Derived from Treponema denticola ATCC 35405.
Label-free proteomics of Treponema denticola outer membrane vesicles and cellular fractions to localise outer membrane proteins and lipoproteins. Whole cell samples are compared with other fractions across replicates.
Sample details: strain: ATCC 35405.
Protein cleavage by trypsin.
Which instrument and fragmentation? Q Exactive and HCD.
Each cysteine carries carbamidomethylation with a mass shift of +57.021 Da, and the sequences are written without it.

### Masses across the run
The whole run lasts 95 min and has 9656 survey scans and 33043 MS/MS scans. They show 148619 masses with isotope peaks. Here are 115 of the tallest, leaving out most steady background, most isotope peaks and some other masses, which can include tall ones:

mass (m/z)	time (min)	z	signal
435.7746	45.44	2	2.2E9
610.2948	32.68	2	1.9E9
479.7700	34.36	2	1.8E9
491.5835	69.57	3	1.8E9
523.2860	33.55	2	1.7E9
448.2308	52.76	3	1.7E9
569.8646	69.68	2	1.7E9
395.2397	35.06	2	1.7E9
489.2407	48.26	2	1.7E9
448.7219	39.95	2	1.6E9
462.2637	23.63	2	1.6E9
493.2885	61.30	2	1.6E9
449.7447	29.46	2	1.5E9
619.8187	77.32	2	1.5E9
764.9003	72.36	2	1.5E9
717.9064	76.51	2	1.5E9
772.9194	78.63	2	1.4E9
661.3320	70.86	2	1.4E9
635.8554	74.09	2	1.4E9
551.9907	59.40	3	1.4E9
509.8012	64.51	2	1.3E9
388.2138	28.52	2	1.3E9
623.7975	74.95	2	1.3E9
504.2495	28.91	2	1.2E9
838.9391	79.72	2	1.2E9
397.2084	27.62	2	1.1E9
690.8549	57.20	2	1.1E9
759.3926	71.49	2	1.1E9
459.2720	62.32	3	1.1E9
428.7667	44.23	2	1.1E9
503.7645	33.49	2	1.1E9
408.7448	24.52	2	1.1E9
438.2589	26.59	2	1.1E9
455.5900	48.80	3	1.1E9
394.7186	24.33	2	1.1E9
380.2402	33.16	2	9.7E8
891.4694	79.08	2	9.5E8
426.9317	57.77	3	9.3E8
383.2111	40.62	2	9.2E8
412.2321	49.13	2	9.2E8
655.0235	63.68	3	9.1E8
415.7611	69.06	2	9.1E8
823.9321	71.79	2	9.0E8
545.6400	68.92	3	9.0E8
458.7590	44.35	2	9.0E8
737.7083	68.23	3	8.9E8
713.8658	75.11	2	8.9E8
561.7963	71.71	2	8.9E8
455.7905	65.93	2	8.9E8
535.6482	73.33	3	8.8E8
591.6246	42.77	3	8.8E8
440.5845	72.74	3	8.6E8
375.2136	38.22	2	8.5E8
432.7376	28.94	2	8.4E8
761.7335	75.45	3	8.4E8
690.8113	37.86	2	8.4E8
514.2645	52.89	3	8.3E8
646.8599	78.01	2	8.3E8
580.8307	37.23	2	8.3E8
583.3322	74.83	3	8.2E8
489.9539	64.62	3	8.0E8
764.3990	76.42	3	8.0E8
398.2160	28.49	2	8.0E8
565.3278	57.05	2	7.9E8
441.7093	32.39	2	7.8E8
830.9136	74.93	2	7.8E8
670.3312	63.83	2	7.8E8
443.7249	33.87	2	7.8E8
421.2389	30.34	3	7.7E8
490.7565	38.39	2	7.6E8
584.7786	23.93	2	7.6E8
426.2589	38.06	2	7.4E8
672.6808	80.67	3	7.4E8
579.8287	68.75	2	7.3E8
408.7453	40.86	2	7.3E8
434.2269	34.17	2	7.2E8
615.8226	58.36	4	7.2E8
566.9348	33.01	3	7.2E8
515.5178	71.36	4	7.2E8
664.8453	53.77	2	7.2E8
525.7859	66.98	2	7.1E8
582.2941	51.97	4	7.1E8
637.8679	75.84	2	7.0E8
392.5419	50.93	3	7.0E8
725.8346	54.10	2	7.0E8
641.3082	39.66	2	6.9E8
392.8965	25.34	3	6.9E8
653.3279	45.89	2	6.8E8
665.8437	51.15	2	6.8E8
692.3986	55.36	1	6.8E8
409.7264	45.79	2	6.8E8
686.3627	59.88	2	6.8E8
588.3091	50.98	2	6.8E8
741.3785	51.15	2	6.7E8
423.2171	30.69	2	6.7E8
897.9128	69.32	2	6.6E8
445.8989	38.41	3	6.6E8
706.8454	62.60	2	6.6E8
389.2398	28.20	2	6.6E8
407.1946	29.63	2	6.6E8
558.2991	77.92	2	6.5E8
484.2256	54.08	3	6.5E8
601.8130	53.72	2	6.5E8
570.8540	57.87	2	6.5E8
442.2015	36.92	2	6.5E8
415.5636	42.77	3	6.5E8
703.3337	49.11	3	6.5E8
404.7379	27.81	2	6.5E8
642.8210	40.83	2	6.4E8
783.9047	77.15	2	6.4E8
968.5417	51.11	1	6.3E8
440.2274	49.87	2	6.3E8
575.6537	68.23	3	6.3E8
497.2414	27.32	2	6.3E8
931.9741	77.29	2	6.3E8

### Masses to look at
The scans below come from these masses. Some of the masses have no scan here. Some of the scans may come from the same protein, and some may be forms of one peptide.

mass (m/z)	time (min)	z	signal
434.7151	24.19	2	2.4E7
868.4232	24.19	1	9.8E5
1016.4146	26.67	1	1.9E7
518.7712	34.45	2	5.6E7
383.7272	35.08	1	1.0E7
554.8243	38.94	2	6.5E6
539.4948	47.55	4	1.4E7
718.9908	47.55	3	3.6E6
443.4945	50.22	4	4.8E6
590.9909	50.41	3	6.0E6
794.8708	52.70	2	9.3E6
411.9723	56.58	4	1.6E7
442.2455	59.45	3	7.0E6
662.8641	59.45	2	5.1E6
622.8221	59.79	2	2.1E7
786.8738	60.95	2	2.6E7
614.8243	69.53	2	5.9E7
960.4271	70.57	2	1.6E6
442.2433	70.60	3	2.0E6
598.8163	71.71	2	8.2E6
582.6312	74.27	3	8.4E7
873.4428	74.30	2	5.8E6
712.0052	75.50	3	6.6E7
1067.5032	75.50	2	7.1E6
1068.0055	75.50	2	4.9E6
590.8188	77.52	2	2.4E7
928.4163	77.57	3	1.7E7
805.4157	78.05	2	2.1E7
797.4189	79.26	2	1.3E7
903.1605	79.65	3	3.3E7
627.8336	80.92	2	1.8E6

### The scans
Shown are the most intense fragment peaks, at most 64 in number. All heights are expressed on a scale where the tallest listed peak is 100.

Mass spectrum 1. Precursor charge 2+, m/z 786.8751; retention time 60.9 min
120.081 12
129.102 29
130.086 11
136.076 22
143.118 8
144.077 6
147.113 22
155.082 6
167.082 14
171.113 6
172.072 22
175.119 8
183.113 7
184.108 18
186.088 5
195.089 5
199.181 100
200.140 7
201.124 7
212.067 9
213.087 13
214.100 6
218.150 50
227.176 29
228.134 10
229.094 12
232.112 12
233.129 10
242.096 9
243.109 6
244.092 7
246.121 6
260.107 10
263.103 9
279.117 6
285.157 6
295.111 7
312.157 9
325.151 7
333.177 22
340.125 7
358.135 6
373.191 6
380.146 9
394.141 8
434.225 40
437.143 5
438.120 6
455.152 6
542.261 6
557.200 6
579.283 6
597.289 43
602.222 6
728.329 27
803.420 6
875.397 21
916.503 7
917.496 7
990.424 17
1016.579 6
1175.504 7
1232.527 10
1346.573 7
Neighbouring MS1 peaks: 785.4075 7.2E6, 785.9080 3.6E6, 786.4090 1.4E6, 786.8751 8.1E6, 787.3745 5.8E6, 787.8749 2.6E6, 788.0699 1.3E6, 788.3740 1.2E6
Peak identities:
- y1 +K, 147.11
- y2 +A, 218.15
- y3 +D, 333.18
- y4 +T, 434.23
- y5 +Y, 597.29
- y6 +M, 728.33
- y7 +F, 875.40
- y8 +D, 990.42
- y10 +GQ, 1175.50
- y11 +G, 1232.53
- y12 +N, 1346.57
- b2 +LL, 227.18
- y1-H2O, 129.10
- y1-NH3, 130.09
- y2-H2O, 200.14
- y2-NH3, 201.12
- y5-H2O, 579.28
- a2, 199.18
- int. NG-CO, 144.08
- int. NG, 172.07
- int. GQ, 186.09
- int. LN, 228.13
- int. NGG, 229.09
- int. GGQ, 243.11
- int. QD, 244.09
- int. DF, 263.10
- int. FM, 279.12
- int. LNG, 285.16
- int. MY, 295.11
- int. GGQD, 358.14
- int. YTD, 380.15
- int. DFM, 394.14
- imm F, 120.08
- imm Y, 136.08
Likeliest peptide: LLNGGQDFMYTDAK [99%]
Protein: Peptidase S9 prolyl oligopeptidase catalytic domain-containing protein (TDE_0100, Q73RI8)

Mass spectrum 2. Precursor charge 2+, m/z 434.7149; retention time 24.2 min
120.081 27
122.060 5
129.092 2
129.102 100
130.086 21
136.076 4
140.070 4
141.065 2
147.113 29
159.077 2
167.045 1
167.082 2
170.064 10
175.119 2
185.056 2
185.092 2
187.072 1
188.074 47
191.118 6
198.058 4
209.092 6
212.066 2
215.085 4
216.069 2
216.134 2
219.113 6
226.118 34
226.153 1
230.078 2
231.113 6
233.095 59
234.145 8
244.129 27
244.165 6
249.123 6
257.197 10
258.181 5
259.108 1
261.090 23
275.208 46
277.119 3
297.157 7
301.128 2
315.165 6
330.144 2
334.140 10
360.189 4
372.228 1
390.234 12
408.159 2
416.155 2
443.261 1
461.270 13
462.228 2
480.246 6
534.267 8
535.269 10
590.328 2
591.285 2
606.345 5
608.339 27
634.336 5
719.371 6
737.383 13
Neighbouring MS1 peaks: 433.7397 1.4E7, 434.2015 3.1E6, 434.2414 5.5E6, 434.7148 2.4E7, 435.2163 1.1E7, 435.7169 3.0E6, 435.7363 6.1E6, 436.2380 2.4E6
Peak identities:
- y1 +K, 147.11
- y2 +K, 275.21
- y3 +D, 390.23
- y4 +A, 461.27
- y5 +F, 608.34
- y6 +E, 737.38
- b2 +ME, 261.09
- b3 +F, 408.16
- y1-H2O, 129.10
- y1-NH3, 130.09
- y2-H2O, 257.20
- y2-NH3, 258.18
- y3-H2O, 372.23
- y4-H2O, 443.26
- y5-H2O, 590.33
- y6-H2O, 719.37
- y6-H2O++, 360.19
- a2, 233.10
- int. AD-CO, 159.08
- int. AD, 187.07
- int. FA-CO, 191.12
- int. DK-CO, 216.13
- int. FA, 219.11
- int. DK, 244.13
- int. EF-CO, 249.12
- int. EF-H2O, 259.11
- int. EF, 277.12
- int. ADK, 315.17
- int. FAD, 334.14
- imm F, 120.08
Likeliest peptide: MEFADKK [99%]
Protein: Peptidase S9 prolyl oligopeptidase catalytic domain-containing protein (TDE_0100, Q73RI8)

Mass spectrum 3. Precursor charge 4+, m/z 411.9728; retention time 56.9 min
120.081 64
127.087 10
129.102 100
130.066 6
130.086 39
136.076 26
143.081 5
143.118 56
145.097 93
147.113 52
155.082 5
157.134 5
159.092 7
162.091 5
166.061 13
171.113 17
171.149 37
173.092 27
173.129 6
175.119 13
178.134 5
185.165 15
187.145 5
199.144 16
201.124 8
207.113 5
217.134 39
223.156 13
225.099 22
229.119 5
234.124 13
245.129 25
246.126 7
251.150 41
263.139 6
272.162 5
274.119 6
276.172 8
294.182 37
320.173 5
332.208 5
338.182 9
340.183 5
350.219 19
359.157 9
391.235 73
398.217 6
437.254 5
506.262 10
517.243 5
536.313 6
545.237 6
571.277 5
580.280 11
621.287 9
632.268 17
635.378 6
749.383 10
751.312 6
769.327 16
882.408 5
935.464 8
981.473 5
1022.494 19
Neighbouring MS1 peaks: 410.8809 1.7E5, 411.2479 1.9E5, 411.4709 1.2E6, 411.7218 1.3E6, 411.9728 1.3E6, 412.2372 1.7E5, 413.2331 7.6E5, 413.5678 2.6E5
Peak identities:
- y1 +K, 147.11
- y2 +F, 294.18
- y3 +P, 391.24
- y4 +D, 506.26
- y5 +D, 621.29
- y6 +K, 749.38
- y7 +W, 935.46
- y8 +S, 1022.49
- y9++ +H, 580.28
- b2 +TA, 173.09
- b3 +V, 272.16
- y1-H2O, 129.10
- y1-NH3, 130.09
- y2-H2O, 276.17
- y9-H2O++, 571.28
- b2-H2O, 155.08
- a2, 145.10
- int. AV-CO, 143.12
- int. AV, 171.11
- int. VV-CO, 171.15
- int. VV, 199.14
- int. PF-CO, 217.13
- int. LH-CO, 223.16
- int. HS, 225.10
- int. PF, 245.13
- int. SW-CO, 246.13
- int. LH, 251.15
- int. SW, 274.12
- int. LHS-H2O, 320.17
- int. LHS, 338.18
- int. VLH, 350.22
- int. KDD, 359.16
- int. VLHS, 437.25
- int. SWKD, 517.24
- int. WKDD, 545.24
- imm F, 120.08
- imm W, 159.09
Likeliest peptide: TAVVLHSWKDDPFK with an M+2 precursor [99%]
Protein: Peptidase S9 prolyl oligopeptidase catalytic domain-containing protein (TDE_0100, Q73RI8)

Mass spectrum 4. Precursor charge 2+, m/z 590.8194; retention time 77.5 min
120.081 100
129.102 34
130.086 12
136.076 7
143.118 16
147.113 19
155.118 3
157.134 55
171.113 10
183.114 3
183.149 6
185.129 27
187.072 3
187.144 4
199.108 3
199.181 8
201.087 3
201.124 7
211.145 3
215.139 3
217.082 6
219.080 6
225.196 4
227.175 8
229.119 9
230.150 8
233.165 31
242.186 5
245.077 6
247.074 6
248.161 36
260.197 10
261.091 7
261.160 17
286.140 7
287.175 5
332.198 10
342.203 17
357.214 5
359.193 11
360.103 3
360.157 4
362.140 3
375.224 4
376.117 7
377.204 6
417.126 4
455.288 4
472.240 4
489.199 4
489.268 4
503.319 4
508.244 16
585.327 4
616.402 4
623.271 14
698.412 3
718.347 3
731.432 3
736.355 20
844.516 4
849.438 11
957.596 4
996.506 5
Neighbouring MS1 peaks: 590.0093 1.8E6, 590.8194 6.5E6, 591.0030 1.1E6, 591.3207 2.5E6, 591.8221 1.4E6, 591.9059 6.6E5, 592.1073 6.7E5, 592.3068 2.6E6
Peak identities:
- y1 +K, 147.11
- y2 +T, 248.16
- y3 +E, 377.20
- y4 +M, 508.24
- y5 +D, 623.27
- y6 +L, 736.36
- y7 +L, 849.44
- y8 +F, 996.51
- b2 +AL, 185.13
- b3 +F, 332.20
- y1-H2O, 129.10
- y1-NH3, 130.09
- y2-H2O, 230.15
- y3-H2O, 359.19
- y6-H2O, 718.35
- a2, 157.13
- int. LL-CO, 199.18
- int. LD-CO, 201.12
- int. DM-CO, 219.08
- int. LL, 227.18
- int. LD, 229.12
- int. LF-CO, 233.17
- int. DM, 247.07
- int. ME, 261.09
- int. LF, 261.16
- int. LLD, 342.20
- int. LDM, 360.16
- int. MET, 362.14
- int. DME, 376.12
- int. LDME, 489.20
- int. FLLD, 489.27
- imm F, 120.08
Likeliest peptide: ALFLLDMETK [99%]
Protein: Peptidase S9 prolyl oligopeptidase catalytic domain-containing protein (TDE_0100, Q73RI8)

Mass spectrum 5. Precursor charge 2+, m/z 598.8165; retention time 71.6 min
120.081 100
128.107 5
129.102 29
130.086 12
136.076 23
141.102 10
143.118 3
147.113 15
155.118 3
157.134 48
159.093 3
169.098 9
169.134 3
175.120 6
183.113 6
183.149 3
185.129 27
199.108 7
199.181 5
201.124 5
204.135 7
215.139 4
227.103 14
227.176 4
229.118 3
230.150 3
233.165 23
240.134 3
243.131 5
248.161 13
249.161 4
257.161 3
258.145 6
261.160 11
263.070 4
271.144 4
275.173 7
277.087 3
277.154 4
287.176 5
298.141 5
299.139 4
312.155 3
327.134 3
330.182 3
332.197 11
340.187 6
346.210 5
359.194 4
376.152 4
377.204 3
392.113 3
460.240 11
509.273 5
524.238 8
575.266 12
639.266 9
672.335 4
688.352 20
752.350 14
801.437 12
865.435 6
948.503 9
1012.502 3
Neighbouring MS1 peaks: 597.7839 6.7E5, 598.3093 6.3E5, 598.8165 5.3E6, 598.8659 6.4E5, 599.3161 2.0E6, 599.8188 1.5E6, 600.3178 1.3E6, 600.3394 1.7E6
Relative to scan 4, the neutral mass is about 15.99 Da heavier. The peaks in common include that scan's b2, b3, y1, y2 and y3. Moved by the same mass: scan 4's y4 to 524.24, y5 to 639.27, y6 to 752.35, y7 to 865.44, y8 to 1012.50.
Peak identities:
- y1 +K, 147.11
- y2 +T, 248.16
- y3 +E, 377.20
- y4 +M[+15.9949], 524.24
- y5 +D, 639.27
- y6 +L, 752.35
- y7 +L, 865.44
- y8 +F, 1012.50
- b2 +AL, 185.13
- b3 +F, 332.20
- y1-H2O, 129.10
- y1-NH3, 130.09
- y2-H2O, 230.15
- y3-H2O, 359.19
- y4-CH4SO, 460.24
- y5-CH4SO, 575.27
- y6-CH4SO, 688.35
- y7-CH4SO, 801.44
- y8-CH4SO, 948.50
- a2, 157.13
- int. LL-CO, 199.18
- int. LD-CO, 201.12
- int. LL, 227.18
- int. LD, 229.12
- int. LF-CO, 233.17
- int. LF, 261.16
- int. DM[+15.9949], 263.07
- int. M[+15.9949]E, 277.09
- int. LDM[+15.9949], 376.15
- int. DM[+15.9949]E, 392.11
- imm F, 120.08
Likeliest peptide: ALFLLDM[+15.9949]ETK [99%]
Protein: Peptidase S9 prolyl oligopeptidase catalytic domain-containing protein (TDE_0100, Q73RI8)

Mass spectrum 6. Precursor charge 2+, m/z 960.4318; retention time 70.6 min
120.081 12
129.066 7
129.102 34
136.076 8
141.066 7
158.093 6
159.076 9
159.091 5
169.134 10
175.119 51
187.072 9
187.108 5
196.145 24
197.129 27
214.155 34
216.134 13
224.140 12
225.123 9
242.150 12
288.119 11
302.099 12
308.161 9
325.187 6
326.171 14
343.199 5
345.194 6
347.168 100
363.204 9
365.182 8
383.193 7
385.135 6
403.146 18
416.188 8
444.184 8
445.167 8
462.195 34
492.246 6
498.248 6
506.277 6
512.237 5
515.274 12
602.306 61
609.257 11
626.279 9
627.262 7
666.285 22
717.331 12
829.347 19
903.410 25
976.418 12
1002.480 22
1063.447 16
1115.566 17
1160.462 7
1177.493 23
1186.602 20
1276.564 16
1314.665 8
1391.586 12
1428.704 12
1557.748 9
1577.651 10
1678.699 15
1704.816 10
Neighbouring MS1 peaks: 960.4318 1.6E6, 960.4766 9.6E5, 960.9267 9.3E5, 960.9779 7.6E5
Peak identities:
- y1 +R, 175.12
- y3 +GD, 347.17
- y4 +D, 462.20
- y5 +F, 609.26
- y6 +G, 666.29
- y7 +Y, 829.35
- y8 +F, 976.42
- y9 +S, 1063.45
- y10 +N, 1177.49
- y11 +V, 1276.56
- y12 +D, 1391.59
- y14 +GE, 1577.65
- y15 +T, 1678.70
- b2 +QL, 242.15
- b3 +T, 343.20
- y1-NH3, 158.09
- y4-H2O, 444.18
- y4-NH3, 445.17
- y10-NH3, 1160.46
- b2-H2O, 224.14
- b2-NH3, 225.12
- b3-H2O, 325.19
- b3-NH3, 326.17
- b4-NH3, 383.19
- b5-NH3, 512.24
- b6-H2O, 626.28
- b6-NH3, 627.26
- a2, 214.16
- int. TG-H2O, 141.07
- int. TG, 159.08
- int. GE, 187.07
- int. TGE, 288.12
- int. GED, 302.10
- int. TGED, 403.15
- imm F, 120.08
- imm Y, 136.08
Likeliest peptide: QLTGEDVNSFYGFDGDR [90%]
Protein: Peptidase S9 prolyl oligopeptidase catalytic domain-containing protein (TDE_0100, Q73RI8)
Looks chimeric with: SKFENQALVWDSPWGR [z=2] - b2 216.13, b3 363.20, b4 492.25, y4 515.27, y5 602.31, y6 717.33, y7 903.41, y8 1002.48, y9 1115.57, y10 1186.60, y11 1314.67, y12 1428.70, y13 1557.75, y14 1704.82

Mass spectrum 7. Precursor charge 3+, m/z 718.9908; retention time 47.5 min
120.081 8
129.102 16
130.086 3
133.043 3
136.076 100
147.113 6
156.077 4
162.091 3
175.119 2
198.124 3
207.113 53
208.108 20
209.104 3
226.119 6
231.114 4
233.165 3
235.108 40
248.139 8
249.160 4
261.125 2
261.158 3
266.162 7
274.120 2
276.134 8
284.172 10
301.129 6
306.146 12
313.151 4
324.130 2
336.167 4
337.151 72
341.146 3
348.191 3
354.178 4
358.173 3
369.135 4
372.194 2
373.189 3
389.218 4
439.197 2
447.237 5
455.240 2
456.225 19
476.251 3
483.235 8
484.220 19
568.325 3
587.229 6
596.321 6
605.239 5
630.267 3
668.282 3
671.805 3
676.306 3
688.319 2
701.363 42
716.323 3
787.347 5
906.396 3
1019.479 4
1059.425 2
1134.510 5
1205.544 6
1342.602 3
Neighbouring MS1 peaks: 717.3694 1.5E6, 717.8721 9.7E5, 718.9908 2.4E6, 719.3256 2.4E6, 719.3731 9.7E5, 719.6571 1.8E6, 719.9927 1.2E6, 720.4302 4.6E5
Peak identities:
- y1 +K, 147.11
- y2 +H, 284.17
- y3 +Y, 447.24
- y5 +ND, 676.31
- y7 +TE, 906.40
- y8 +L, 1019.48
- y9 +D, 1134.51
- y10 +A, 1205.54
- y11 +H, 1342.60
- y11++, 671.81
- y13++ +CA, 787.35
- b2 +YA, 235.11
- b3 +A, 306.15
- y1-H2O, 129.10
- y1-NH3, 130.09
- y2-H2O, 266.16
- a2, 207.11
- int. AH, 209.10
- int. IC, 274.12
- int. YH, 301.13
- int. HAD, 324.13
- int. AYI, 348.19
- int. CAH, 369.14
- imm C(cam), 133.04
- imm Y, 136.08
Likeliest peptide: YAAYICAHADLTENDYHK [99%]
Protein: Peptidase S9 prolyl oligopeptidase catalytic domain-containing protein (TDE_0100, Q73RI8)

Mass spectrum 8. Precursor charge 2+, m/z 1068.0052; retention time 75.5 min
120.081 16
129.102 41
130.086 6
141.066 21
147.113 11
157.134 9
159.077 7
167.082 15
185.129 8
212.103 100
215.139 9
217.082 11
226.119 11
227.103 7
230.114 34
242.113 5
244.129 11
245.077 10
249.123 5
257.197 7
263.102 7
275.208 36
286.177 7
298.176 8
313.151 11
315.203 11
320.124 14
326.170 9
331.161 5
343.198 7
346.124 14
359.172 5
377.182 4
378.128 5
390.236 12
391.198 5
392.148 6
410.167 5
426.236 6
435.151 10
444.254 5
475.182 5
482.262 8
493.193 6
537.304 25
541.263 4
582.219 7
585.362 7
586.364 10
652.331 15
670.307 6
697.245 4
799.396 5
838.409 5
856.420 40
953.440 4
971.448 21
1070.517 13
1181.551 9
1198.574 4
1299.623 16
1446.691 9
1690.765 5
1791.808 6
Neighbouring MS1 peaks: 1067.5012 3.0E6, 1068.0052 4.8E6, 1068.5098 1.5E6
Peak identities:
- y1 +K, 147.11
- y2 +K, 275.21
- y3 +D, 390.24
- y4 +F, 537.30
- y5 +D, 652.33
- y6 +F, 799.40
- y7 +G, 856.42
- y8 +D, 971.45
- y9 +V, 1070.52
- y10 +Q, 1198.57
- y11 +T, 1299.62
- y12 +F, 1446.69
- y14 +DE, 1690.77
- y15 +T, 1791.81
- b2 +GT, 159.08
- b3 +A, 230.11
- b4 +L, 343.20
- y1-H2O, 129.10
- y1-NH3, 130.09
- y2-H2O, 257.20
- y7-H2O, 838.41
- y8-H2O, 953.44
- y10-NH3, 1181.55
- b2-H2O, 141.07
- b3-H2O, 212.10
- b5-H2O, 426.24
- b6-H2O, 541.26
- b7-H2O, 670.31
- a4, 315.20
- int. AL-CO, 157.13
- int. AL, 185.13
- int. LT, 215.14
- int. TD, 217.08
- int. DK, 244.13
- int. DE, 245.08
- int. FT, 249.12
- int. FD, 263.10
- int. TAL, 286.18
- int. DGF, 320.12
- int. TDE, 346.12
- int. FTQ-H2O, 359.17
- int. FTQ, 377.18
- int. DFD, 378.13
- int. FDK, 391.20
- int. DEF, 392.15
- int. DGFD, 435.15
- int. TDEF, 493.19
- imm F, 120.08
Likeliest peptide: GTALTDEFTQVDGFDFDKK with an M+1 precursor [99%]
Protein: Peptidase S9 prolyl oligopeptidase catalytic domain-containing protein (TDE_0100, Q73RI8)

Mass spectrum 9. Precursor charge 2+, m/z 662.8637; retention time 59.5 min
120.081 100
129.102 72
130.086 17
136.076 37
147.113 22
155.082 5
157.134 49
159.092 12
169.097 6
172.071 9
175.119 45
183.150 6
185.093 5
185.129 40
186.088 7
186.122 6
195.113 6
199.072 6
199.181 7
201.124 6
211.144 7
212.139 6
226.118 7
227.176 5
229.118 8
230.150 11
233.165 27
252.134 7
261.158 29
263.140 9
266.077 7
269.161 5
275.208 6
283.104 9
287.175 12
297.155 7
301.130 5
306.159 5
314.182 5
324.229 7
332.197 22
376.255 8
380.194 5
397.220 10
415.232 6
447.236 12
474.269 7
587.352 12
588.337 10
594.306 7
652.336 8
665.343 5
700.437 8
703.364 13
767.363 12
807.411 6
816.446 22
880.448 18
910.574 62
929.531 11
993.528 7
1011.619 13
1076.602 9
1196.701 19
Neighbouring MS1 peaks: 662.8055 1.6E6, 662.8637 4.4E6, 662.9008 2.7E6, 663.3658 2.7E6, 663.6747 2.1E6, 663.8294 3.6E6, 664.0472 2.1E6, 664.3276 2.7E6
Compared with scan 5, the neutral mass is about 128.09 Da heavier. The peaks in common include that scan's b2, b3 and y1. Shifted by that mass: that scan's y2 to 376.26 (y3 here), y4 to 652.34 (y5 here), y5 to 767.36 (y6 here), y6 to 880.45 (y7 here), y7 to 993.53 (y8 here).
Peak identities:
- y1 +K, 147.11
- y2 +K, 275.21
- y3 +T, 376.26
- y5 +M[+15.9949]E, 652.34
- y6 +D, 767.36
- y7 +L, 880.45
- y8 +L, 993.53
- b2 +AL, 185.13
- b3 +F, 332.20
- y1-H2O, 129.10
- y1-NH3, 130.09
- y5-CH4SO, 588.34
- y6-CH4SO, 703.36
- y7-CH4SO, 816.45
- y8-CH4SO, 929.53
- y9-CH4SO, 1076.60
- a2, 157.13
- imm F, 120.08
Likeliest peptide: ALFLLDM[+15.9949]ETKK [99%]
Protein: Peptidase S9 prolyl oligopeptidase catalytic domain-containing protein (TDE_0100, Q73RI8)

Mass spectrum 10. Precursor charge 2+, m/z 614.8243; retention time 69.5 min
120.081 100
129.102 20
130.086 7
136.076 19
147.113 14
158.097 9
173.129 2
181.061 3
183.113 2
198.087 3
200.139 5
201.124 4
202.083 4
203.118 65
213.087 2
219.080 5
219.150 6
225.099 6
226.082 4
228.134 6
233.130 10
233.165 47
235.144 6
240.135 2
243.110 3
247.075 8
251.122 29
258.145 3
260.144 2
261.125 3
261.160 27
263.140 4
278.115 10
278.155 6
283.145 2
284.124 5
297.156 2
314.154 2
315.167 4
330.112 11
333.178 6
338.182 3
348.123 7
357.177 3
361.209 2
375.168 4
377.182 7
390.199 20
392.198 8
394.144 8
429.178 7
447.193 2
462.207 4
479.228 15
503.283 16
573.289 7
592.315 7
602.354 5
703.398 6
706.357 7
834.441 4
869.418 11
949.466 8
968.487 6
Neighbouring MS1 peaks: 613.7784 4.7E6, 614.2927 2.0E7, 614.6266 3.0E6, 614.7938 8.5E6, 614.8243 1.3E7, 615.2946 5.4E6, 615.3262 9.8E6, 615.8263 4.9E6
Peak identities:
- y1 +K, 147.11
- y2 +M, 278.16
- y3 +N, 392.20
- y4 +S, 479.23
- y5 +L, 592.32
- y6 +N, 706.36
- y7 +Y, 869.42
- y8 +V, 968.49
- b2 +LF, 261.16
- y1-H2O, 129.10
- y1-NH3, 130.09
- y2-H2O, 260.14
- y2-NH3, 261.13
- y3-NH3, 375.17
- y4-NH3, 462.21
- a2, 233.17
- int. LS-CO, 173.13
- int. LS-H2O, 183.11
- int. NL-CO, 200.14
- int. LS, 201.12
- int. SN, 202.08
- int. NL, 228.13
- int. VY-CO, 235.14
- int. VY, 263.14
- int. YN, 278.12
- int. NLS-H2O, 297.16
- int. NLS, 315.17
- int. VYN, 377.18
- imm F, 120.08
- imm Y, 136.08
Likeliest peptide: LFVYNLSNMK [99%]
Protein: Peptidase S9 prolyl oligopeptidase catalytic domain-containing protein (TDE_0100, Q73RI8)

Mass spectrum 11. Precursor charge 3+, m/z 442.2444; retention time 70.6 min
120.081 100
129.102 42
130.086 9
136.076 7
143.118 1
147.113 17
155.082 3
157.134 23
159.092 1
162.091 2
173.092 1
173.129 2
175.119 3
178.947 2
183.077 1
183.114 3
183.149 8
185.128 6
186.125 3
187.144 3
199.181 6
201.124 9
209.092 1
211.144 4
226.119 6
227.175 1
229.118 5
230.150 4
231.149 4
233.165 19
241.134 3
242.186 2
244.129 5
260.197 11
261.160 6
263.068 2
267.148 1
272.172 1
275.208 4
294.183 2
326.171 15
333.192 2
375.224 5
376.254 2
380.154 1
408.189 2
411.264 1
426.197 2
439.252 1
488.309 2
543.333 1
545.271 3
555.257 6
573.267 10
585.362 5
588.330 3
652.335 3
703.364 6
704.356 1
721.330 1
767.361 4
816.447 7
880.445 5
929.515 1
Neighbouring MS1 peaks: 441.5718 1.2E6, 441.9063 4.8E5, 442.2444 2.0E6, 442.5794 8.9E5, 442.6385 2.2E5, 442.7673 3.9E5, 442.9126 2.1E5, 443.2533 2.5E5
Same neutral mass as scan 9, at another charge, but 11 min later. Recurring here: scan 9's b2, y1, y2, y3, y5, y6 and y7.
Peak identities:
- y1 +K, 147.11
- y2 +K, 275.21
- y3 +T, 376.25
- y5 +M[+15.9949]E, 652.34
- y6 +D, 767.36
- y7 +L, 880.45
- b2 +AL, 185.13
- y1-H2O, 129.10
- y1-NH3, 130.09
- y6-CH4SO, 703.36
- y7-CH4SO, 816.45
- a2, 157.13
- int. LL-CO, 199.18
- int. LD-CO, 201.12
- int. LL, 227.18
- int. LD, 229.12
- int. TK, 230.15
- int. LF-CO, 233.17
- int. LF, 261.16
- int. DM[+15.9949], 263.07
- imm F, 120.08
Likeliest peptide: ALFLLDM[+15.9949]ETKK [99%]
Protein: Peptidase S9 prolyl oligopeptidase catalytic domain-containing protein (TDE_0100, Q73RI8)

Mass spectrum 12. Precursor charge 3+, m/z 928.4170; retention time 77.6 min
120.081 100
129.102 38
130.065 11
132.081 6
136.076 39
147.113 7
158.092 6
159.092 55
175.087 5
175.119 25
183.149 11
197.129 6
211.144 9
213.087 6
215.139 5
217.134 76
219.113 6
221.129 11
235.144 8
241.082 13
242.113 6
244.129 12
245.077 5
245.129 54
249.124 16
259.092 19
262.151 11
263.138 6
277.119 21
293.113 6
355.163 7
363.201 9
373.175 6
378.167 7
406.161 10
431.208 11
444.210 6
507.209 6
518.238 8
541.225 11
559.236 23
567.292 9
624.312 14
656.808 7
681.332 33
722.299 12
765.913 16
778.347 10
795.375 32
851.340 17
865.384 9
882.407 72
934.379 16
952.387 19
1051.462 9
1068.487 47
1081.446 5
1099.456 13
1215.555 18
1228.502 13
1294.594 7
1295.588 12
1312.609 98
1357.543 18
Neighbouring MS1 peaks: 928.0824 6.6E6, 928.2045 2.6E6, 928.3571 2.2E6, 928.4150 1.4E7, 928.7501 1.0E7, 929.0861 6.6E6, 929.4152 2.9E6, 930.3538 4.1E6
Peak identities:
- y1 +R, 175.12
- y2 +S, 262.15
- y3 +T, 363.20
- y5 +GF, 567.29
- y6 +G, 624.31
- y7 +G, 681.33
- y8 +N, 795.38
- y9 +S, 882.41
- y10 +W, 1068.49
- y11 +F, 1215.56
- y12 +P, 1312.61
- y12++, 656.81
- b2 +KD, 244.13
- b3 +E, 373.18
- b4 +A, 444.21
- b5 +D, 559.24
- b6 +Y, 722.30
- b7 +E, 851.34
- b8 +T, 952.39
- b9 +F, 1099.46
- b10 +E, 1228.50
- b11 +E, 1357.54
- b17++, 1051.46
- y1-NH3, 158.09
- y8-NH3, 778.35
- y9-NH3, 865.38
- y12-H2O, 1294.59
- y12-NH3, 1295.59
- b3-H2O, 355.16
- b5-H2O, 541.23
- b8-H2O, 934.38
- b9-H2O, 1081.45
- int. IP-CO, 183.15
- int. IP, 211.14
- int. PF-CO, 217.13
- int. TF-CO, 221.13
- int. EE-H2O, 241.08
- int. DE, 245.08
- int. PF, 245.13
- int. TF, 249.12
- int. EE, 259.09
- int. FE, 277.12
- int. YE, 293.11
- int. ETF, 378.17
- int. FEE, 406.16
- int. PFW, 431.21
- int. ETFE, 507.21
- int. PFWS, 518.24
- imm F, 120.08
- imm Y, 136.08
- imm W, 159.09
Likeliest peptide: KDEADYETFEEIPFWSNGGGFTSR with an M+1 precursor [99%]
Protein: Peptidase S9 prolyl oligopeptidase catalytic domain-containing protein (TDE_0100, Q73RI8)

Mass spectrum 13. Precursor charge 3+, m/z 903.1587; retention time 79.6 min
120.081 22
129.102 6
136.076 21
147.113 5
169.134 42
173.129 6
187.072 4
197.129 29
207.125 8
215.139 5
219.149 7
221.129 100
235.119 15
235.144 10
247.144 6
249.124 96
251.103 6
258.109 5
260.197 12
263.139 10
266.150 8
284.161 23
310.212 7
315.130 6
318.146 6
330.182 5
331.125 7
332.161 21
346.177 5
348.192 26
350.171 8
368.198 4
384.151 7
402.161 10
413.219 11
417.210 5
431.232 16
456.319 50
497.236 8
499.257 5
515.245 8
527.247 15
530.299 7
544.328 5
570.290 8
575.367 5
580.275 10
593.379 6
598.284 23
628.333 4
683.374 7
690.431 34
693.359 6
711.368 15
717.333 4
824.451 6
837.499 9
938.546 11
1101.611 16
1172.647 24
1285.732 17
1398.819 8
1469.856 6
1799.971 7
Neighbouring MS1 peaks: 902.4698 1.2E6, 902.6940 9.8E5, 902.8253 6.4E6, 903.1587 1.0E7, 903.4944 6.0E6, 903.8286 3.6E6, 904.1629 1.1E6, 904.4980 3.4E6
Peak identities:
- y1 +K, 147.11
- y2 +L, 260.20
- y4 +PV, 456.32
- y5 +H, 593.38
- y6 +P, 690.43
- y7 +F, 837.50
- y8 +T, 938.55
- y9 +Y, 1101.61
- y10 +A, 1172.65
- y11 +L, 1285.73
- y12 +L, 1398.82
- y13 +A, 1469.86
- y17, 1799.97
- b2 +TF, 249.12
- b3 +V, 348.19
- b5 +YS, 598.28
- b6 +I, 711.37
- y1-H2O, 129.10
- b3-H2O, 330.18
- b5-H2O, 580.28
- b6-H2O, 693.36
- a2, 221.13
- a5, 570.29
- a6, 683.37
- int. PV-CO, 169.13
- int. GE, 187.07
- int. PV, 197.13
- int. PH-CO, 207.13
- int. FV-CO, 219.15
- int. PH, 235.12
- int. VY-CO, 235.14
- int. FV, 247.14
- int. YS, 251.10
- int. GEA, 258.11
- int. VY, 263.14
- int. PVS-H2O, 266.15
- int. PVS, 284.16
- int. IPV, 310.21
- int. GGEA, 315.13
- int. SGGE, 331.13
- int. VYS-H2O, 332.16
- int. TFP, 346.18
- int. VYS, 350.17
- int. PVSGGE, 527.25
- int. PHPVL, 544.33
- imm F, 120.08
- imm Y, 136.08
Likeliest peptide: TFVYSIPVSGGEALLAYTFPHPVLK with an M+1 precursor [99%]
Protein: Peptidase S9 prolyl oligopeptidase catalytic domain-containing protein (TDE_0100, Q73RI8)

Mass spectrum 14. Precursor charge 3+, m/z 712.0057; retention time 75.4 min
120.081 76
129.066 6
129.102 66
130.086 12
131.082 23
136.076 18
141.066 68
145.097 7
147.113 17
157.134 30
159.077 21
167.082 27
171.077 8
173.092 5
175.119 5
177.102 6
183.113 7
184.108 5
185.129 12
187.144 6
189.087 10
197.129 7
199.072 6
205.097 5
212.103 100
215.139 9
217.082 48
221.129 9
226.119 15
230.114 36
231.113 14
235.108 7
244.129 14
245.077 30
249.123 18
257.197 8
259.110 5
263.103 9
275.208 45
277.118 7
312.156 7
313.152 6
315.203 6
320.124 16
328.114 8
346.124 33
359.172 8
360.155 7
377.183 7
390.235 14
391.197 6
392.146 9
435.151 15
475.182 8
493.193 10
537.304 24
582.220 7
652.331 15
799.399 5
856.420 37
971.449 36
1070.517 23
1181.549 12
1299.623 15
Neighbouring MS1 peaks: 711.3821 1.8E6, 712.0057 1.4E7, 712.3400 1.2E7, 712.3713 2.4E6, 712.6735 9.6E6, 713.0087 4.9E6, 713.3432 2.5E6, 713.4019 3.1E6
Peak identities:
- y1 +K, 147.11
- y2 +K, 275.21
- y3 +D, 390.24
- y4 +F, 537.30
- y5 +D, 652.33
- y6 +F, 799.40
- y7 +G, 856.42
- y8 +D, 971.45
- y9 +V, 1070.52
- y11 +TQ, 1299.62
- b2 +GT, 159.08
- b3 +A, 230.11
- y1-H2O, 129.10
- y1-NH3, 130.09
- y2-H2O, 257.20
- y6-H2O++, 391.20
- y10-NH3, 1181.55
- b2-H2O, 141.07
- b3-H2O, 212.10
- a2, 131.08
- int. TA-CO, 145.10
- int. AL-CO, 157.13
- int. TA, 173.09
- int. GF-CO, 177.10
- int. AL, 185.13
- int. LT-CO, 187.14
- int. TD-CO, 189.09
- int. LT-H2O, 197.13
- int. TD-H2O, 199.07
- int. GF, 205.10
- int. LT, 215.14
- int. TD, 217.08
- int. FT-CO, 221.13
- int. FT-H2O, 231.11
- int. FD-CO, 235.11
- int. DK, 244.13
- int. DE, 245.08
- int. FT, 249.12
- int. EF-H2O, 259.11
- int. FD, 263.10
- int. EF, 277.12
- int. DGF, 320.12
- int. TDE-H2O, 328.11
- int. TDE, 346.12
- int. FTQ-H2O, 359.17
- int. FTQ, 377.18
- int. DEF, 392.15
- int. DGFD, 435.15
- int. TDEF, 493.19
- imm F, 120.08
Likeliest peptide: GTALTDEFTQVDGFDFDKK [99%]
Protein: Peptidase S9 prolyl oligopeptidase catalytic domain-containing protein (TDE_0100, Q73RI8)

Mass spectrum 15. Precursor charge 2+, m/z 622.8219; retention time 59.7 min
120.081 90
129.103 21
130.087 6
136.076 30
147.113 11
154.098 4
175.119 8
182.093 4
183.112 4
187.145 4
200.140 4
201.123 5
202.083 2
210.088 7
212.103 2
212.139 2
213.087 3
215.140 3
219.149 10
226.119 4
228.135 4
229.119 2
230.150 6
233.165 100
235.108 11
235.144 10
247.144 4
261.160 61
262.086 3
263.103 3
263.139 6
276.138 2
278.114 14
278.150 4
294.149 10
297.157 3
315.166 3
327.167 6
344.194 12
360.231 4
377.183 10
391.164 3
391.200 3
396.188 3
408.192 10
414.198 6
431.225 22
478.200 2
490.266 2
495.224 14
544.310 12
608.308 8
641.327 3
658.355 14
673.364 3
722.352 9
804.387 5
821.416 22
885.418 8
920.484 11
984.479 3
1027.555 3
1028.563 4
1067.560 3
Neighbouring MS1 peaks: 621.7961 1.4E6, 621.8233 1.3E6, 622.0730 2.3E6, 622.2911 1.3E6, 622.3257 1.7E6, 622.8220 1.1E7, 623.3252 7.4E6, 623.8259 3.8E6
Against scan 10, this peptide measures about 16.00 Da heavier. Shared peaks include scan 10's b2 and y1. Shifted by that mass: that scan's y2 to 294.15, y3 to 408.19, y4 to 495.22, y5 to 608.31, y6 to 722.35.
Peak identities:
- y1 +K, 147.11
- y2 +M[+15.9949], 294.15
- y3 +N, 408.19
- y4 +S, 495.22
- y5 +L, 608.31
- y6 +N, 722.35
- y7 +Y, 885.42
- y8 +V, 984.48
- b2 +LF, 261.16
- b3 +V, 360.23
- y1-H2O, 129.10
- y1-NH3, 130.09
- y2-CH4SO, 230.15
- y2-H2O, 276.14
- y3-CH4SO, 344.19
- y3-NH3, 391.16
- y4-CH4SO, 431.23
- y4-NH3, 478.20
- y5-CH4SO, 544.31
- y6-CH4SO, 658.36
- y7-CH4SO, 821.42
- y8-CH4SO, 920.48
- y9-CH4SO, 1067.56
- a2, 233.17
- int. LS-H2O, 183.11
- int. NL-CO, 200.14
- int. LS, 201.12
- int. SN, 202.08
- int. FV-CO, 219.15
- int. NL, 228.14
- int. VY-CO, 235.14
- int. FV, 247.14
- int. NM[+15.9949], 262.09
- int. VY, 263.14
- int. YN, 278.11
- int. NLS-H2O, 297.16
- int. NLS, 315.17
- int. VYN, 377.18
- int. YNL, 391.20
- int. VYNL, 490.27
- imm F, 120.08
- imm Y, 136.08
Likeliest peptide: LFVYNLSNM[+15.9949]K [99%]
Protein: Peptidase S9 prolyl oligopeptidase catalytic domain-containing protein (TDE_0100, Q73RI8)

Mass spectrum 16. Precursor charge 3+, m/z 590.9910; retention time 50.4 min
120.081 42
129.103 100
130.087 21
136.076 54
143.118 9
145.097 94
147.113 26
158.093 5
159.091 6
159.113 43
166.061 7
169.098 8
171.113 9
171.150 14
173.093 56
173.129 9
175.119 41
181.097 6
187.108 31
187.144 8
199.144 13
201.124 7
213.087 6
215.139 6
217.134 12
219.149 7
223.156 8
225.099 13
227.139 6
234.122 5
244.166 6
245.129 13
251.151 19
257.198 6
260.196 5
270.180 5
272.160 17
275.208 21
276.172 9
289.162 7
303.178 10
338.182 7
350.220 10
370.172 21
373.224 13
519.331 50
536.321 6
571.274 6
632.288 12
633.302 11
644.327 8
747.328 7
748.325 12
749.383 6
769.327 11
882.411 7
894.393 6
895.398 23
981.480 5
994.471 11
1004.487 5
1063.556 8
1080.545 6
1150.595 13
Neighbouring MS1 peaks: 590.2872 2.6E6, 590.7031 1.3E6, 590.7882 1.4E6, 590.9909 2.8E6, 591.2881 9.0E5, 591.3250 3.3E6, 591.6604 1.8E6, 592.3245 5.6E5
Peak identities:
- y1 +K, 147.11
- y2 +K, 275.21
- y4 +PF, 519.33
- y6 +DD, 749.38
- y8 +WK, 1063.56
- y9 +S, 1150.60
- y10++ +H, 644.33
- b2 +TA, 173.09
- b3 +V, 272.16
- y1-H2O, 129.10
- y1-NH3, 130.09
- y2-H2O, 257.20
- a2, 145.10
- a3, 244.17
- int. AVV, 270.18
- int. LHS, 338.18
- int. VLH, 350.22
- int. PFK, 373.22
- imm F, 120.08
- imm W, 159.09
Likeliest peptide: TAVVLHSWKDDPFKK [99%]
Protein: Peptidase S9 prolyl oligopeptidase catalytic domain-containing protein (TDE_0100, Q73RI8)

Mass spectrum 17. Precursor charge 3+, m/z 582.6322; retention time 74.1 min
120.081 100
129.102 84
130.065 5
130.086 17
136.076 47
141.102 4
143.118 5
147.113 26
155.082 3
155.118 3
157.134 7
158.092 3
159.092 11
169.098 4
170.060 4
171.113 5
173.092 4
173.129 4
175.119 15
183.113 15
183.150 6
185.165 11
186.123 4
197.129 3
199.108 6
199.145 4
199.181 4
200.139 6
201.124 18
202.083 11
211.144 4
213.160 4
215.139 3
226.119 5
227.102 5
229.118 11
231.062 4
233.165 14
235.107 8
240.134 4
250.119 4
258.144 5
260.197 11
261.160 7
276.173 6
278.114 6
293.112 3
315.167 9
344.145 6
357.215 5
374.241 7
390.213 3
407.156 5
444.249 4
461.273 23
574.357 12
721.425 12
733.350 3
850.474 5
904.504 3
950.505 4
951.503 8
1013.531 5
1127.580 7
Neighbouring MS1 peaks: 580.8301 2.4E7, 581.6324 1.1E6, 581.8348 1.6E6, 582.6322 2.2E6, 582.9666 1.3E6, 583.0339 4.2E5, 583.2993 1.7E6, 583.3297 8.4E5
Peak identities:
- y1 +K, 147.11
- y2 +L, 260.20
- y3 +N, 374.24
- y4 +S, 461.27
- y5 +L, 574.36
- y6 +F, 721.43
- y7 +E, 850.47
- y8 +Y, 1013.53
- y9 +N, 1127.58
- b2 +LD, 229.12
- b3 +D, 344.15
- b6 +FKN, 733.35
- y1-H2O, 129.10
- y1-NH3, 130.09
- y3-NH3, 357.22
- y4-NH3, 444.25
- a2, 201.12
- int. SN, 202.08
- int. DD, 231.06
- int. FL-CO, 233.17
- int. NY-CO, 250.12
- int. FL, 261.16
- int. FK, 276.17
- int. NY, 278.11
- int. YE, 293.11
- int. LSN, 315.17
- int. FKN, 390.21
- int. NYE, 407.16
- imm F, 120.08
- imm Y, 136.08
Likeliest peptide: LDDFKNYEFLSNLK [99%]
Protein: Peptidase S9 prolyl oligopeptidase catalytic domain-containing protein (TDE_0100, Q73RI8)

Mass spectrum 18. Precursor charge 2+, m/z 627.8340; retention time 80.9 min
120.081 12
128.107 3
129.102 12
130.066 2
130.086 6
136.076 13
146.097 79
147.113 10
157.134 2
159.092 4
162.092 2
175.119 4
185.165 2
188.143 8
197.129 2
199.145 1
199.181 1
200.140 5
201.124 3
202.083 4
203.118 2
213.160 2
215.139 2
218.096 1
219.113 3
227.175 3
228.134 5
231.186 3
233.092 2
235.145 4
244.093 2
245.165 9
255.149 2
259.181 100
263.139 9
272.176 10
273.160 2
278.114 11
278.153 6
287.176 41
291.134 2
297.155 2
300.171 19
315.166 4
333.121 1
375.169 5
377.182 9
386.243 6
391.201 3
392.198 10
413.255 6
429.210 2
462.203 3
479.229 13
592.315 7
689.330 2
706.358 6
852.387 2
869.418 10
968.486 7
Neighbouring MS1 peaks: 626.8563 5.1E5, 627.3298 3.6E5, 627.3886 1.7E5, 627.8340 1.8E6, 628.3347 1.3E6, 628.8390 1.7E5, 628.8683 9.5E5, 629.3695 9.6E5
Compared with scan 10, this peptide measures about 26.02 Da heavier. The peaks in common include that scan's y1, y2, y3, y4, y5, y6, y7 and y8. Moved by the same mass: scan 10's b2 to 287.18.
Peak identities:
- y1 +K, 147.11
- y2 +M, 278.15
- y3 +N, 392.20
- y4 +S, 479.23
- y5 +L, 592.32
- y6 +N, 706.36
- y7 +Y, 869.42
- y8 +V, 968.49
- b2 +[+26.0157]-LF, 287.18
- b3 +V, 386.24
- y1-H2O, 129.10
- y1-NH3, 130.09
- y3-NH3, 375.17
- y4-NH3, 462.20
- y6-NH3, 689.33
- y7-NH3, 852.39
- a2, 259.18
- int. NL-CO, 200.14
- int. LS, 201.12
- int. SN, 202.08
- int. NL, 228.13
- int. VY-CO, 235.15
- int. VY, 263.14
- int. YN, 278.11
- int. NLS-H2O, 297.16
- int. NLS, 315.17
- int. SNM, 333.12
- int. VYN, 377.18
- int. YNL, 391.20
- int. NLSN, 429.21
- imm F, 120.08
- imm Y, 136.08
Likeliest peptide: [+26.0157]-LFVYNLSNMK [85%]; something unlisted [15%]
Protein: Peptidase S9 prolyl oligopeptidase catalytic domain-containing protein (TDE_0100, Q73RI8)

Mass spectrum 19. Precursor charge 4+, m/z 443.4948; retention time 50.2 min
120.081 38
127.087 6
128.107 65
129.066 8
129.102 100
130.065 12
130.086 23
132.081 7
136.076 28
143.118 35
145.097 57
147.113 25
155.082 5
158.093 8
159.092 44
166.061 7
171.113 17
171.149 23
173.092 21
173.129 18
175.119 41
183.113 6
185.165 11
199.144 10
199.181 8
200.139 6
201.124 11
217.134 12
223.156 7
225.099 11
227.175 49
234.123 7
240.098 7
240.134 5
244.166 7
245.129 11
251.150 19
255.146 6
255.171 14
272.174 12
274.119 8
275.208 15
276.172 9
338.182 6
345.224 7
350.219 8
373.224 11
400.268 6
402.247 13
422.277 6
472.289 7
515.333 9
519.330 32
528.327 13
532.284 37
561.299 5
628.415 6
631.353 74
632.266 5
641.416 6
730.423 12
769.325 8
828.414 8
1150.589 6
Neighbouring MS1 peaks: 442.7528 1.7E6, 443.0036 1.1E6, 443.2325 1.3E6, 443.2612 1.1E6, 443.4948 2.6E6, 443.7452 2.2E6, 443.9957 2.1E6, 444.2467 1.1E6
The same neutral mass as scan 16, at another charge and at about the same time. Shared peaks include scan 16's b2, y1, y2, y4 and y9.
Peak identities:
- y1 +K, 147.11
- y2 +K, 275.21
- y3 +F, 422.28
- y4 +P, 519.33
- y8++, 532.28
- y9 +S, 1150.59
- b2 +TA, 173.09
- y1-H2O, 129.10
- y1-NH3, 130.09
- b2-H2O, 155.08
- a2, 145.10
- a3, 244.17
- int. LHS, 338.18
- int. VLH, 350.22
- int. PFK, 373.22
- imm F, 120.08
- imm W, 159.09
Likeliest peptide: TAVVLHSWKDDPFKK [99%]
Protein: Peptidase S9 prolyl oligopeptidase catalytic domain-containing protein (TDE_0100, Q73RI8)

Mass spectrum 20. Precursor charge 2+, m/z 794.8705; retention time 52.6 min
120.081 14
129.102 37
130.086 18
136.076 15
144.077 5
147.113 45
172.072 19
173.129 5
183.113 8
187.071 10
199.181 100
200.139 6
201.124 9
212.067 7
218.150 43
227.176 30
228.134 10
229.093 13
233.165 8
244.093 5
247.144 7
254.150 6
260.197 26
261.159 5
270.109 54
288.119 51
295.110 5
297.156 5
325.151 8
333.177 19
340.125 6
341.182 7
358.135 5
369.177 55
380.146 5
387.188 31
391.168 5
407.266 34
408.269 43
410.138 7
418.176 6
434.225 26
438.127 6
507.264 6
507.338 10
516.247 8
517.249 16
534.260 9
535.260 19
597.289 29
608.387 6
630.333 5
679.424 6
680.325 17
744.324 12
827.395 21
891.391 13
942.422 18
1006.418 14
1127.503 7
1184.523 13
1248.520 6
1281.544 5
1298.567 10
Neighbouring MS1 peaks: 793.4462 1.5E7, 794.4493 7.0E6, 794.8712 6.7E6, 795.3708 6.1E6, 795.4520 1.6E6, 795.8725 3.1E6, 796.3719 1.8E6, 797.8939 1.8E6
Compared with scan 1, the neutral mass is about 15.99 Da heavier. Recurring here: that scan's b2, y1, y2, y3, y4 and y5. Moved by the same mass: scan 1's y6 to 744.32, y7 to 891.39, y8 to 1006.42, y11 to 1248.52.
Peak identities:
- y1 +K, 147.11
- y2 +A, 218.15
- y3 +D, 333.18
- y4 +T, 434.23
- y5 +Y, 597.29
- y6 +M[+15.9949], 744.32
- y7 +F, 891.39
- y8 +D, 1006.42
- y11 +GGQ, 1248.52
- b2 +LL, 227.18
- y1-H2O, 129.10
- y1-NH3, 130.09
- y2-H2O, 200.14
- y2-NH3, 201.12
- y6-CH4SO, 680.33
- y7-CH4SO, 827.40
- y8-CH4SO, 942.42
- y10-CH4SO, 1127.50
- y11-CH4SO, 1184.52
- y12-CH4SO, 1298.57
- a2, 199.18
- int. NG-CO, 144.08
- int. NG, 172.07
- int. DA, 187.07
- int. LN, 228.13
- int. NGG, 229.09
- int. QD, 244.09
- int. TDA-H2O, 270.11
- int. TDA, 288.12
- int. FM[+15.9949], 295.11
- int. GGQD, 358.14
- int. YTD, 380.15
- int. DFM[+15.9949], 410.14
- imm F, 120.08
- imm Y, 136.08
Likeliest peptide: LLNGGQDFM[+15.9949]YTDAK [99%]
Protein: Peptidase S9 prolyl oligopeptidase catalytic domain-containing protein (TDE_0100, Q73RI8)

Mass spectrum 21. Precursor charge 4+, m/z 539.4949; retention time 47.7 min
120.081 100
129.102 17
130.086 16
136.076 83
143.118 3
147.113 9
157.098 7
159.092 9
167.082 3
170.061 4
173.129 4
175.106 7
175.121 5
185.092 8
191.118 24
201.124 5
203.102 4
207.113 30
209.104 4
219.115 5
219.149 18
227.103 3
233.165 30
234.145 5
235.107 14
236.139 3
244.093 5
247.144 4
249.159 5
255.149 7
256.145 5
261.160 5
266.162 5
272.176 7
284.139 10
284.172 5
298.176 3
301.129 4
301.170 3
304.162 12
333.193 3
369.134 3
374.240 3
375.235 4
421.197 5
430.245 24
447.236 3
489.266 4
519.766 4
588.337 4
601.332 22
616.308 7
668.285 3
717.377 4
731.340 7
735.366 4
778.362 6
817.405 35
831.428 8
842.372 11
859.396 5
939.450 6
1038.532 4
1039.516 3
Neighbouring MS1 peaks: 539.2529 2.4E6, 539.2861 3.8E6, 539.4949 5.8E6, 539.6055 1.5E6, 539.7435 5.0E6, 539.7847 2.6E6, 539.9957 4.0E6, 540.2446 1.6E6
The same neutral mass as scan 7, at another charge and at about the same time. Shared peaks include scan 7's b2, y1, y2 and y3.
Peak identities:
- y1 +K, 147.11
- y2 +H, 284.17
- y3 +Y, 447.24
- b2 +YA, 235.11
- y1-H2O, 129.10
- y1-NH3, 130.09
- y2-H2O, 266.16
- b13-H2O++, 731.34
- a2, 207.11
- int. CAH, 369.13
- imm Y, 136.08
Likeliest peptide: YAAYICAHADLTENDYHK [60%]; something unlisted [40%]
Protein: Peptidase S9 prolyl oligopeptidase catalytic domain-containing protein (TDE_0100, Q73RI8), if the peptide is right

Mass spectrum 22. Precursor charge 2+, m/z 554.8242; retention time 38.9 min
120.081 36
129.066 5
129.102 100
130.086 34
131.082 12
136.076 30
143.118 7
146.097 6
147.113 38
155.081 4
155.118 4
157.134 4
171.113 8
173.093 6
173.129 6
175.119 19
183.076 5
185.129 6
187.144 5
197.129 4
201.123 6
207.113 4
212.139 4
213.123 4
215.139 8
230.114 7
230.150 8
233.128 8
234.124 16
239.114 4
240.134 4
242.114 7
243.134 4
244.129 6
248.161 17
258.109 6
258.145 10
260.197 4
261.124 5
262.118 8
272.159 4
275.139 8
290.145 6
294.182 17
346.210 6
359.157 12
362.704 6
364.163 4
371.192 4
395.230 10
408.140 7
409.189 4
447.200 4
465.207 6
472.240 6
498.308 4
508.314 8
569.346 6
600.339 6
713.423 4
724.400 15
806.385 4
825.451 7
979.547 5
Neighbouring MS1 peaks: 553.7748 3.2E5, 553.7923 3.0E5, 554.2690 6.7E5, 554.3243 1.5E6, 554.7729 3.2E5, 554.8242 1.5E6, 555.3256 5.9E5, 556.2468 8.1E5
Peak identities:
- y1 +K, 147.11
- y2 +T, 248.16
- y3 +F, 395.23
- y4 +L, 508.31
- y8, 979.55
- b2 +KT, 230.15
- b4++ +QE, 244.13
- b5 +I, 600.34
- b6 +L, 713.42
- y1-H2O, 129.10
- y1-NH3, 130.09
- b2-H2O, 212.14
- b2-NH3, 213.12
- int. TQE, 359.16
- int. QEI, 371.19
- int. TQEI, 472.24
- imm F, 120.08
Likeliest peptide: KTQEILFTK with an M+1 precursor [99%]
Protein: Peptidase S9 prolyl oligopeptidase catalytic domain-containing protein (TDE_0100, Q73RI8)

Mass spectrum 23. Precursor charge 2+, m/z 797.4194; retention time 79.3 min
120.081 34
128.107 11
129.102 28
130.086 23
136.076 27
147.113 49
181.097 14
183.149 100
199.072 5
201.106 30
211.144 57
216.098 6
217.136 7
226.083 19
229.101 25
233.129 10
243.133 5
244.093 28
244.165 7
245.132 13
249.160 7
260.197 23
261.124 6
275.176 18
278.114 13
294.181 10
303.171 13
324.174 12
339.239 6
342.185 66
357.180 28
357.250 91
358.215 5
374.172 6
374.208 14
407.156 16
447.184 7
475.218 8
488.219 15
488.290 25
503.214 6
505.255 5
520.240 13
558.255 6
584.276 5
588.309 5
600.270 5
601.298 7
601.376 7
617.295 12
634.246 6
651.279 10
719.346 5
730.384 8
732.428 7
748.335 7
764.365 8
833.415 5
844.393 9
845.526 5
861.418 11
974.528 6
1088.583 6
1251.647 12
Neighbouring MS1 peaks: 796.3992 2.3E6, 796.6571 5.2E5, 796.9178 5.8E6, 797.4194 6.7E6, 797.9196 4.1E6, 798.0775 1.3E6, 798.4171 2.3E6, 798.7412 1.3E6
Peak identities:
- y1 +K, 147.11
- y2 +L, 260.20
- y3 +P, 357.25
- y4 +M, 488.29
- y5 +L, 601.38
- y9, 1088.58
- y10 +Y, 1251.65
- b2 +MP, 229.10
- b3 +I, 342.19
- b6 +YNE, 748.34
- b7 +L, 861.42
- y1-H2O, 129.10
- y1-NH3, 130.09
- y3-H2O, 339.24
- b3-H2O, 324.17
- b7-NH3, 844.39
- a2, 201.11
- int. PI-CO, 183.15
- int. PI, 211.14
- int. NE-CO, 216.10
- int. LM-CO, 217.14
- int. NE-H2O, 226.08
- int. EL, 243.13
- int. NE, 244.09
- int. LM, 245.13
- int. YN, 278.11
- int. LML, 358.22
- int. ELM, 374.17
- int. PIY, 374.21
- int. YNE, 407.16
- int. NELM, 488.22
- int. IYNE, 520.24
- int. PIYNE, 617.30
- imm Y, 136.08
Likeliest peptide: MPIYNELMLMPLK with an M+1 precursor [99%]
Protein: Peptidase S9 prolyl oligopeptidase catalytic domain-containing protein (TDE_0100, Q73RI8)

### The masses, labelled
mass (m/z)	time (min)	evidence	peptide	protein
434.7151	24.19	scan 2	MEFADKK	Peptidase S9 prolyl oligopeptidase catalytic domain-containing protein (Q73RI8)
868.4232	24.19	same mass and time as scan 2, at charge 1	MEFADKK	Peptidase S9 prolyl oligopeptidase catalytic domain-containing protein (Q73RI8)
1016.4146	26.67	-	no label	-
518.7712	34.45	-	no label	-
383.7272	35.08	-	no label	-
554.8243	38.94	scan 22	KTQEILFTK with an M+1 precursor	Peptidase S9 prolyl oligopeptidase catalytic domain-containing protein (Q73RI8)
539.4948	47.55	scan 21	YAAYICAHADLTENDYHK (uncertain)	Peptidase S9 prolyl oligopeptidase catalytic domain-containing protein (Q73RI8), if the peptide is right
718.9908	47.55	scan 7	YAAYICAHADLTENDYHK	Peptidase S9 prolyl oligopeptidase catalytic domain-containing protein (Q73RI8)
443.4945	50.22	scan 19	TAVVLHSWKDDPFKK	Peptidase S9 prolyl oligopeptidase catalytic domain-containing protein (Q73RI8)
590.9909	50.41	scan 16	TAVVLHSWKDDPFKK	Peptidase S9 prolyl oligopeptidase catalytic domain-containing protein (Q73RI8)
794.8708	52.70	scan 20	LLNGGQDFM[+15.9949]YTDAK	Peptidase S9 prolyl oligopeptidase catalytic domain-containing protein (Q73RI8)
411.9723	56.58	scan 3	TAVVLHSWKDDPFK with an M+2 precursor	Peptidase S9 prolyl oligopeptidase catalytic domain-containing protein (Q73RI8)
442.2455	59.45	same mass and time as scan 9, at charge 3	ALFLLDM[+15.9949]ETKK	Peptidase S9 prolyl oligopeptidase catalytic domain-containing protein (Q73RI8)
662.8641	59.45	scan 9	ALFLLDM[+15.9949]ETKK	Peptidase S9 prolyl oligopeptidase catalytic domain-containing protein (Q73RI8)
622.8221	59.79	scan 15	LFVYNLSNM[+15.9949]K	Peptidase S9 prolyl oligopeptidase catalytic domain-containing protein (Q73RI8)
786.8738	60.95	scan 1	LLNGGQDFMYTDAK	Peptidase S9 prolyl oligopeptidase catalytic domain-containing protein (Q73RI8)
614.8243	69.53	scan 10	LFVYNLSNMK	Peptidase S9 prolyl oligopeptidase catalytic domain-containing protein (Q73RI8)
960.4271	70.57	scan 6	QLTGEDVNSFYGFDGDR	Peptidase S9 prolyl oligopeptidase catalytic domain-containing protein (Q73RI8)
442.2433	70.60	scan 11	ALFLLDM[+15.9949]ETKK	Peptidase S9 prolyl oligopeptidase catalytic domain-containing protein (Q73RI8)
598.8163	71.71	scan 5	ALFLLDM[+15.9949]ETK	Peptidase S9 prolyl oligopeptidase catalytic domain-containing protein (Q73RI8)
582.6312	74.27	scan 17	LDDFKNYEFLSNLK	Peptidase S9 prolyl oligopeptidase catalytic domain-containing protein (Q73RI8)
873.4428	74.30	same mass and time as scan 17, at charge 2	LDDFKNYEFLSNLK	Peptidase S9 prolyl oligopeptidase catalytic domain-containing protein (Q73RI8)
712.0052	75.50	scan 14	GTALTDEFTQVDGFDFDKK	Peptidase S9 prolyl oligopeptidase catalytic domain-containing protein (Q73RI8)
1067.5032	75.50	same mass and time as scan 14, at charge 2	GTALTDEFTQVDGFDFDKK	Peptidase S9 prolyl oligopeptidase catalytic domain-containing protein (Q73RI8)
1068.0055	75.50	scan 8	GTALTDEFTQVDGFDFDKK with an M+1 precursor	Peptidase S9 prolyl oligopeptidase catalytic domain-containing protein (Q73RI8)
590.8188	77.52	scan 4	ALFLLDMETK	Peptidase S9 prolyl oligopeptidase catalytic domain-containing protein (Q73RI8)
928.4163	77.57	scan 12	KDEADYETFEEIPFWSNGGGFTSR with an M+1 precursor	Peptidase S9 prolyl oligopeptidase catalytic domain-containing protein (Q73RI8)
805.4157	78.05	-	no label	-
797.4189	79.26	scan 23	MPIYNELMLMPLK with an M+1 precursor	Peptidase S9 prolyl oligopeptidase catalytic domain-containing protein (Q73RI8)
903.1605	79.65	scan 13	TFVYSIPVSGGEALLAYTFPHPVLK with an M+1 precursor	Peptidase S9 prolyl oligopeptidase catalytic domain-containing protein (Q73RI8)
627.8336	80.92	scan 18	[+26.0157]-LFVYNLSNMK	Peptidase S9 prolyl oligopeptidase catalytic domain-containing protein (Q73RI8)

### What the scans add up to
- Scans 1, 2, 3, 4, 5, 6, 7, 8, 9, 10, 11, 12, 13, 14, 15, 16, 17, 18, 19, 20, 22 and 23: 15 peptides of Peptidase S9 prolyl oligopeptidase catalytic domain-containing protein (TDE_0100, Q73RI8). These scans cover residues 6-19, 26-54, 57-73, 91-137, 148-171, 176-212, 219-231 and 237-250 of its 656 residues. Scan 21 may belong here too.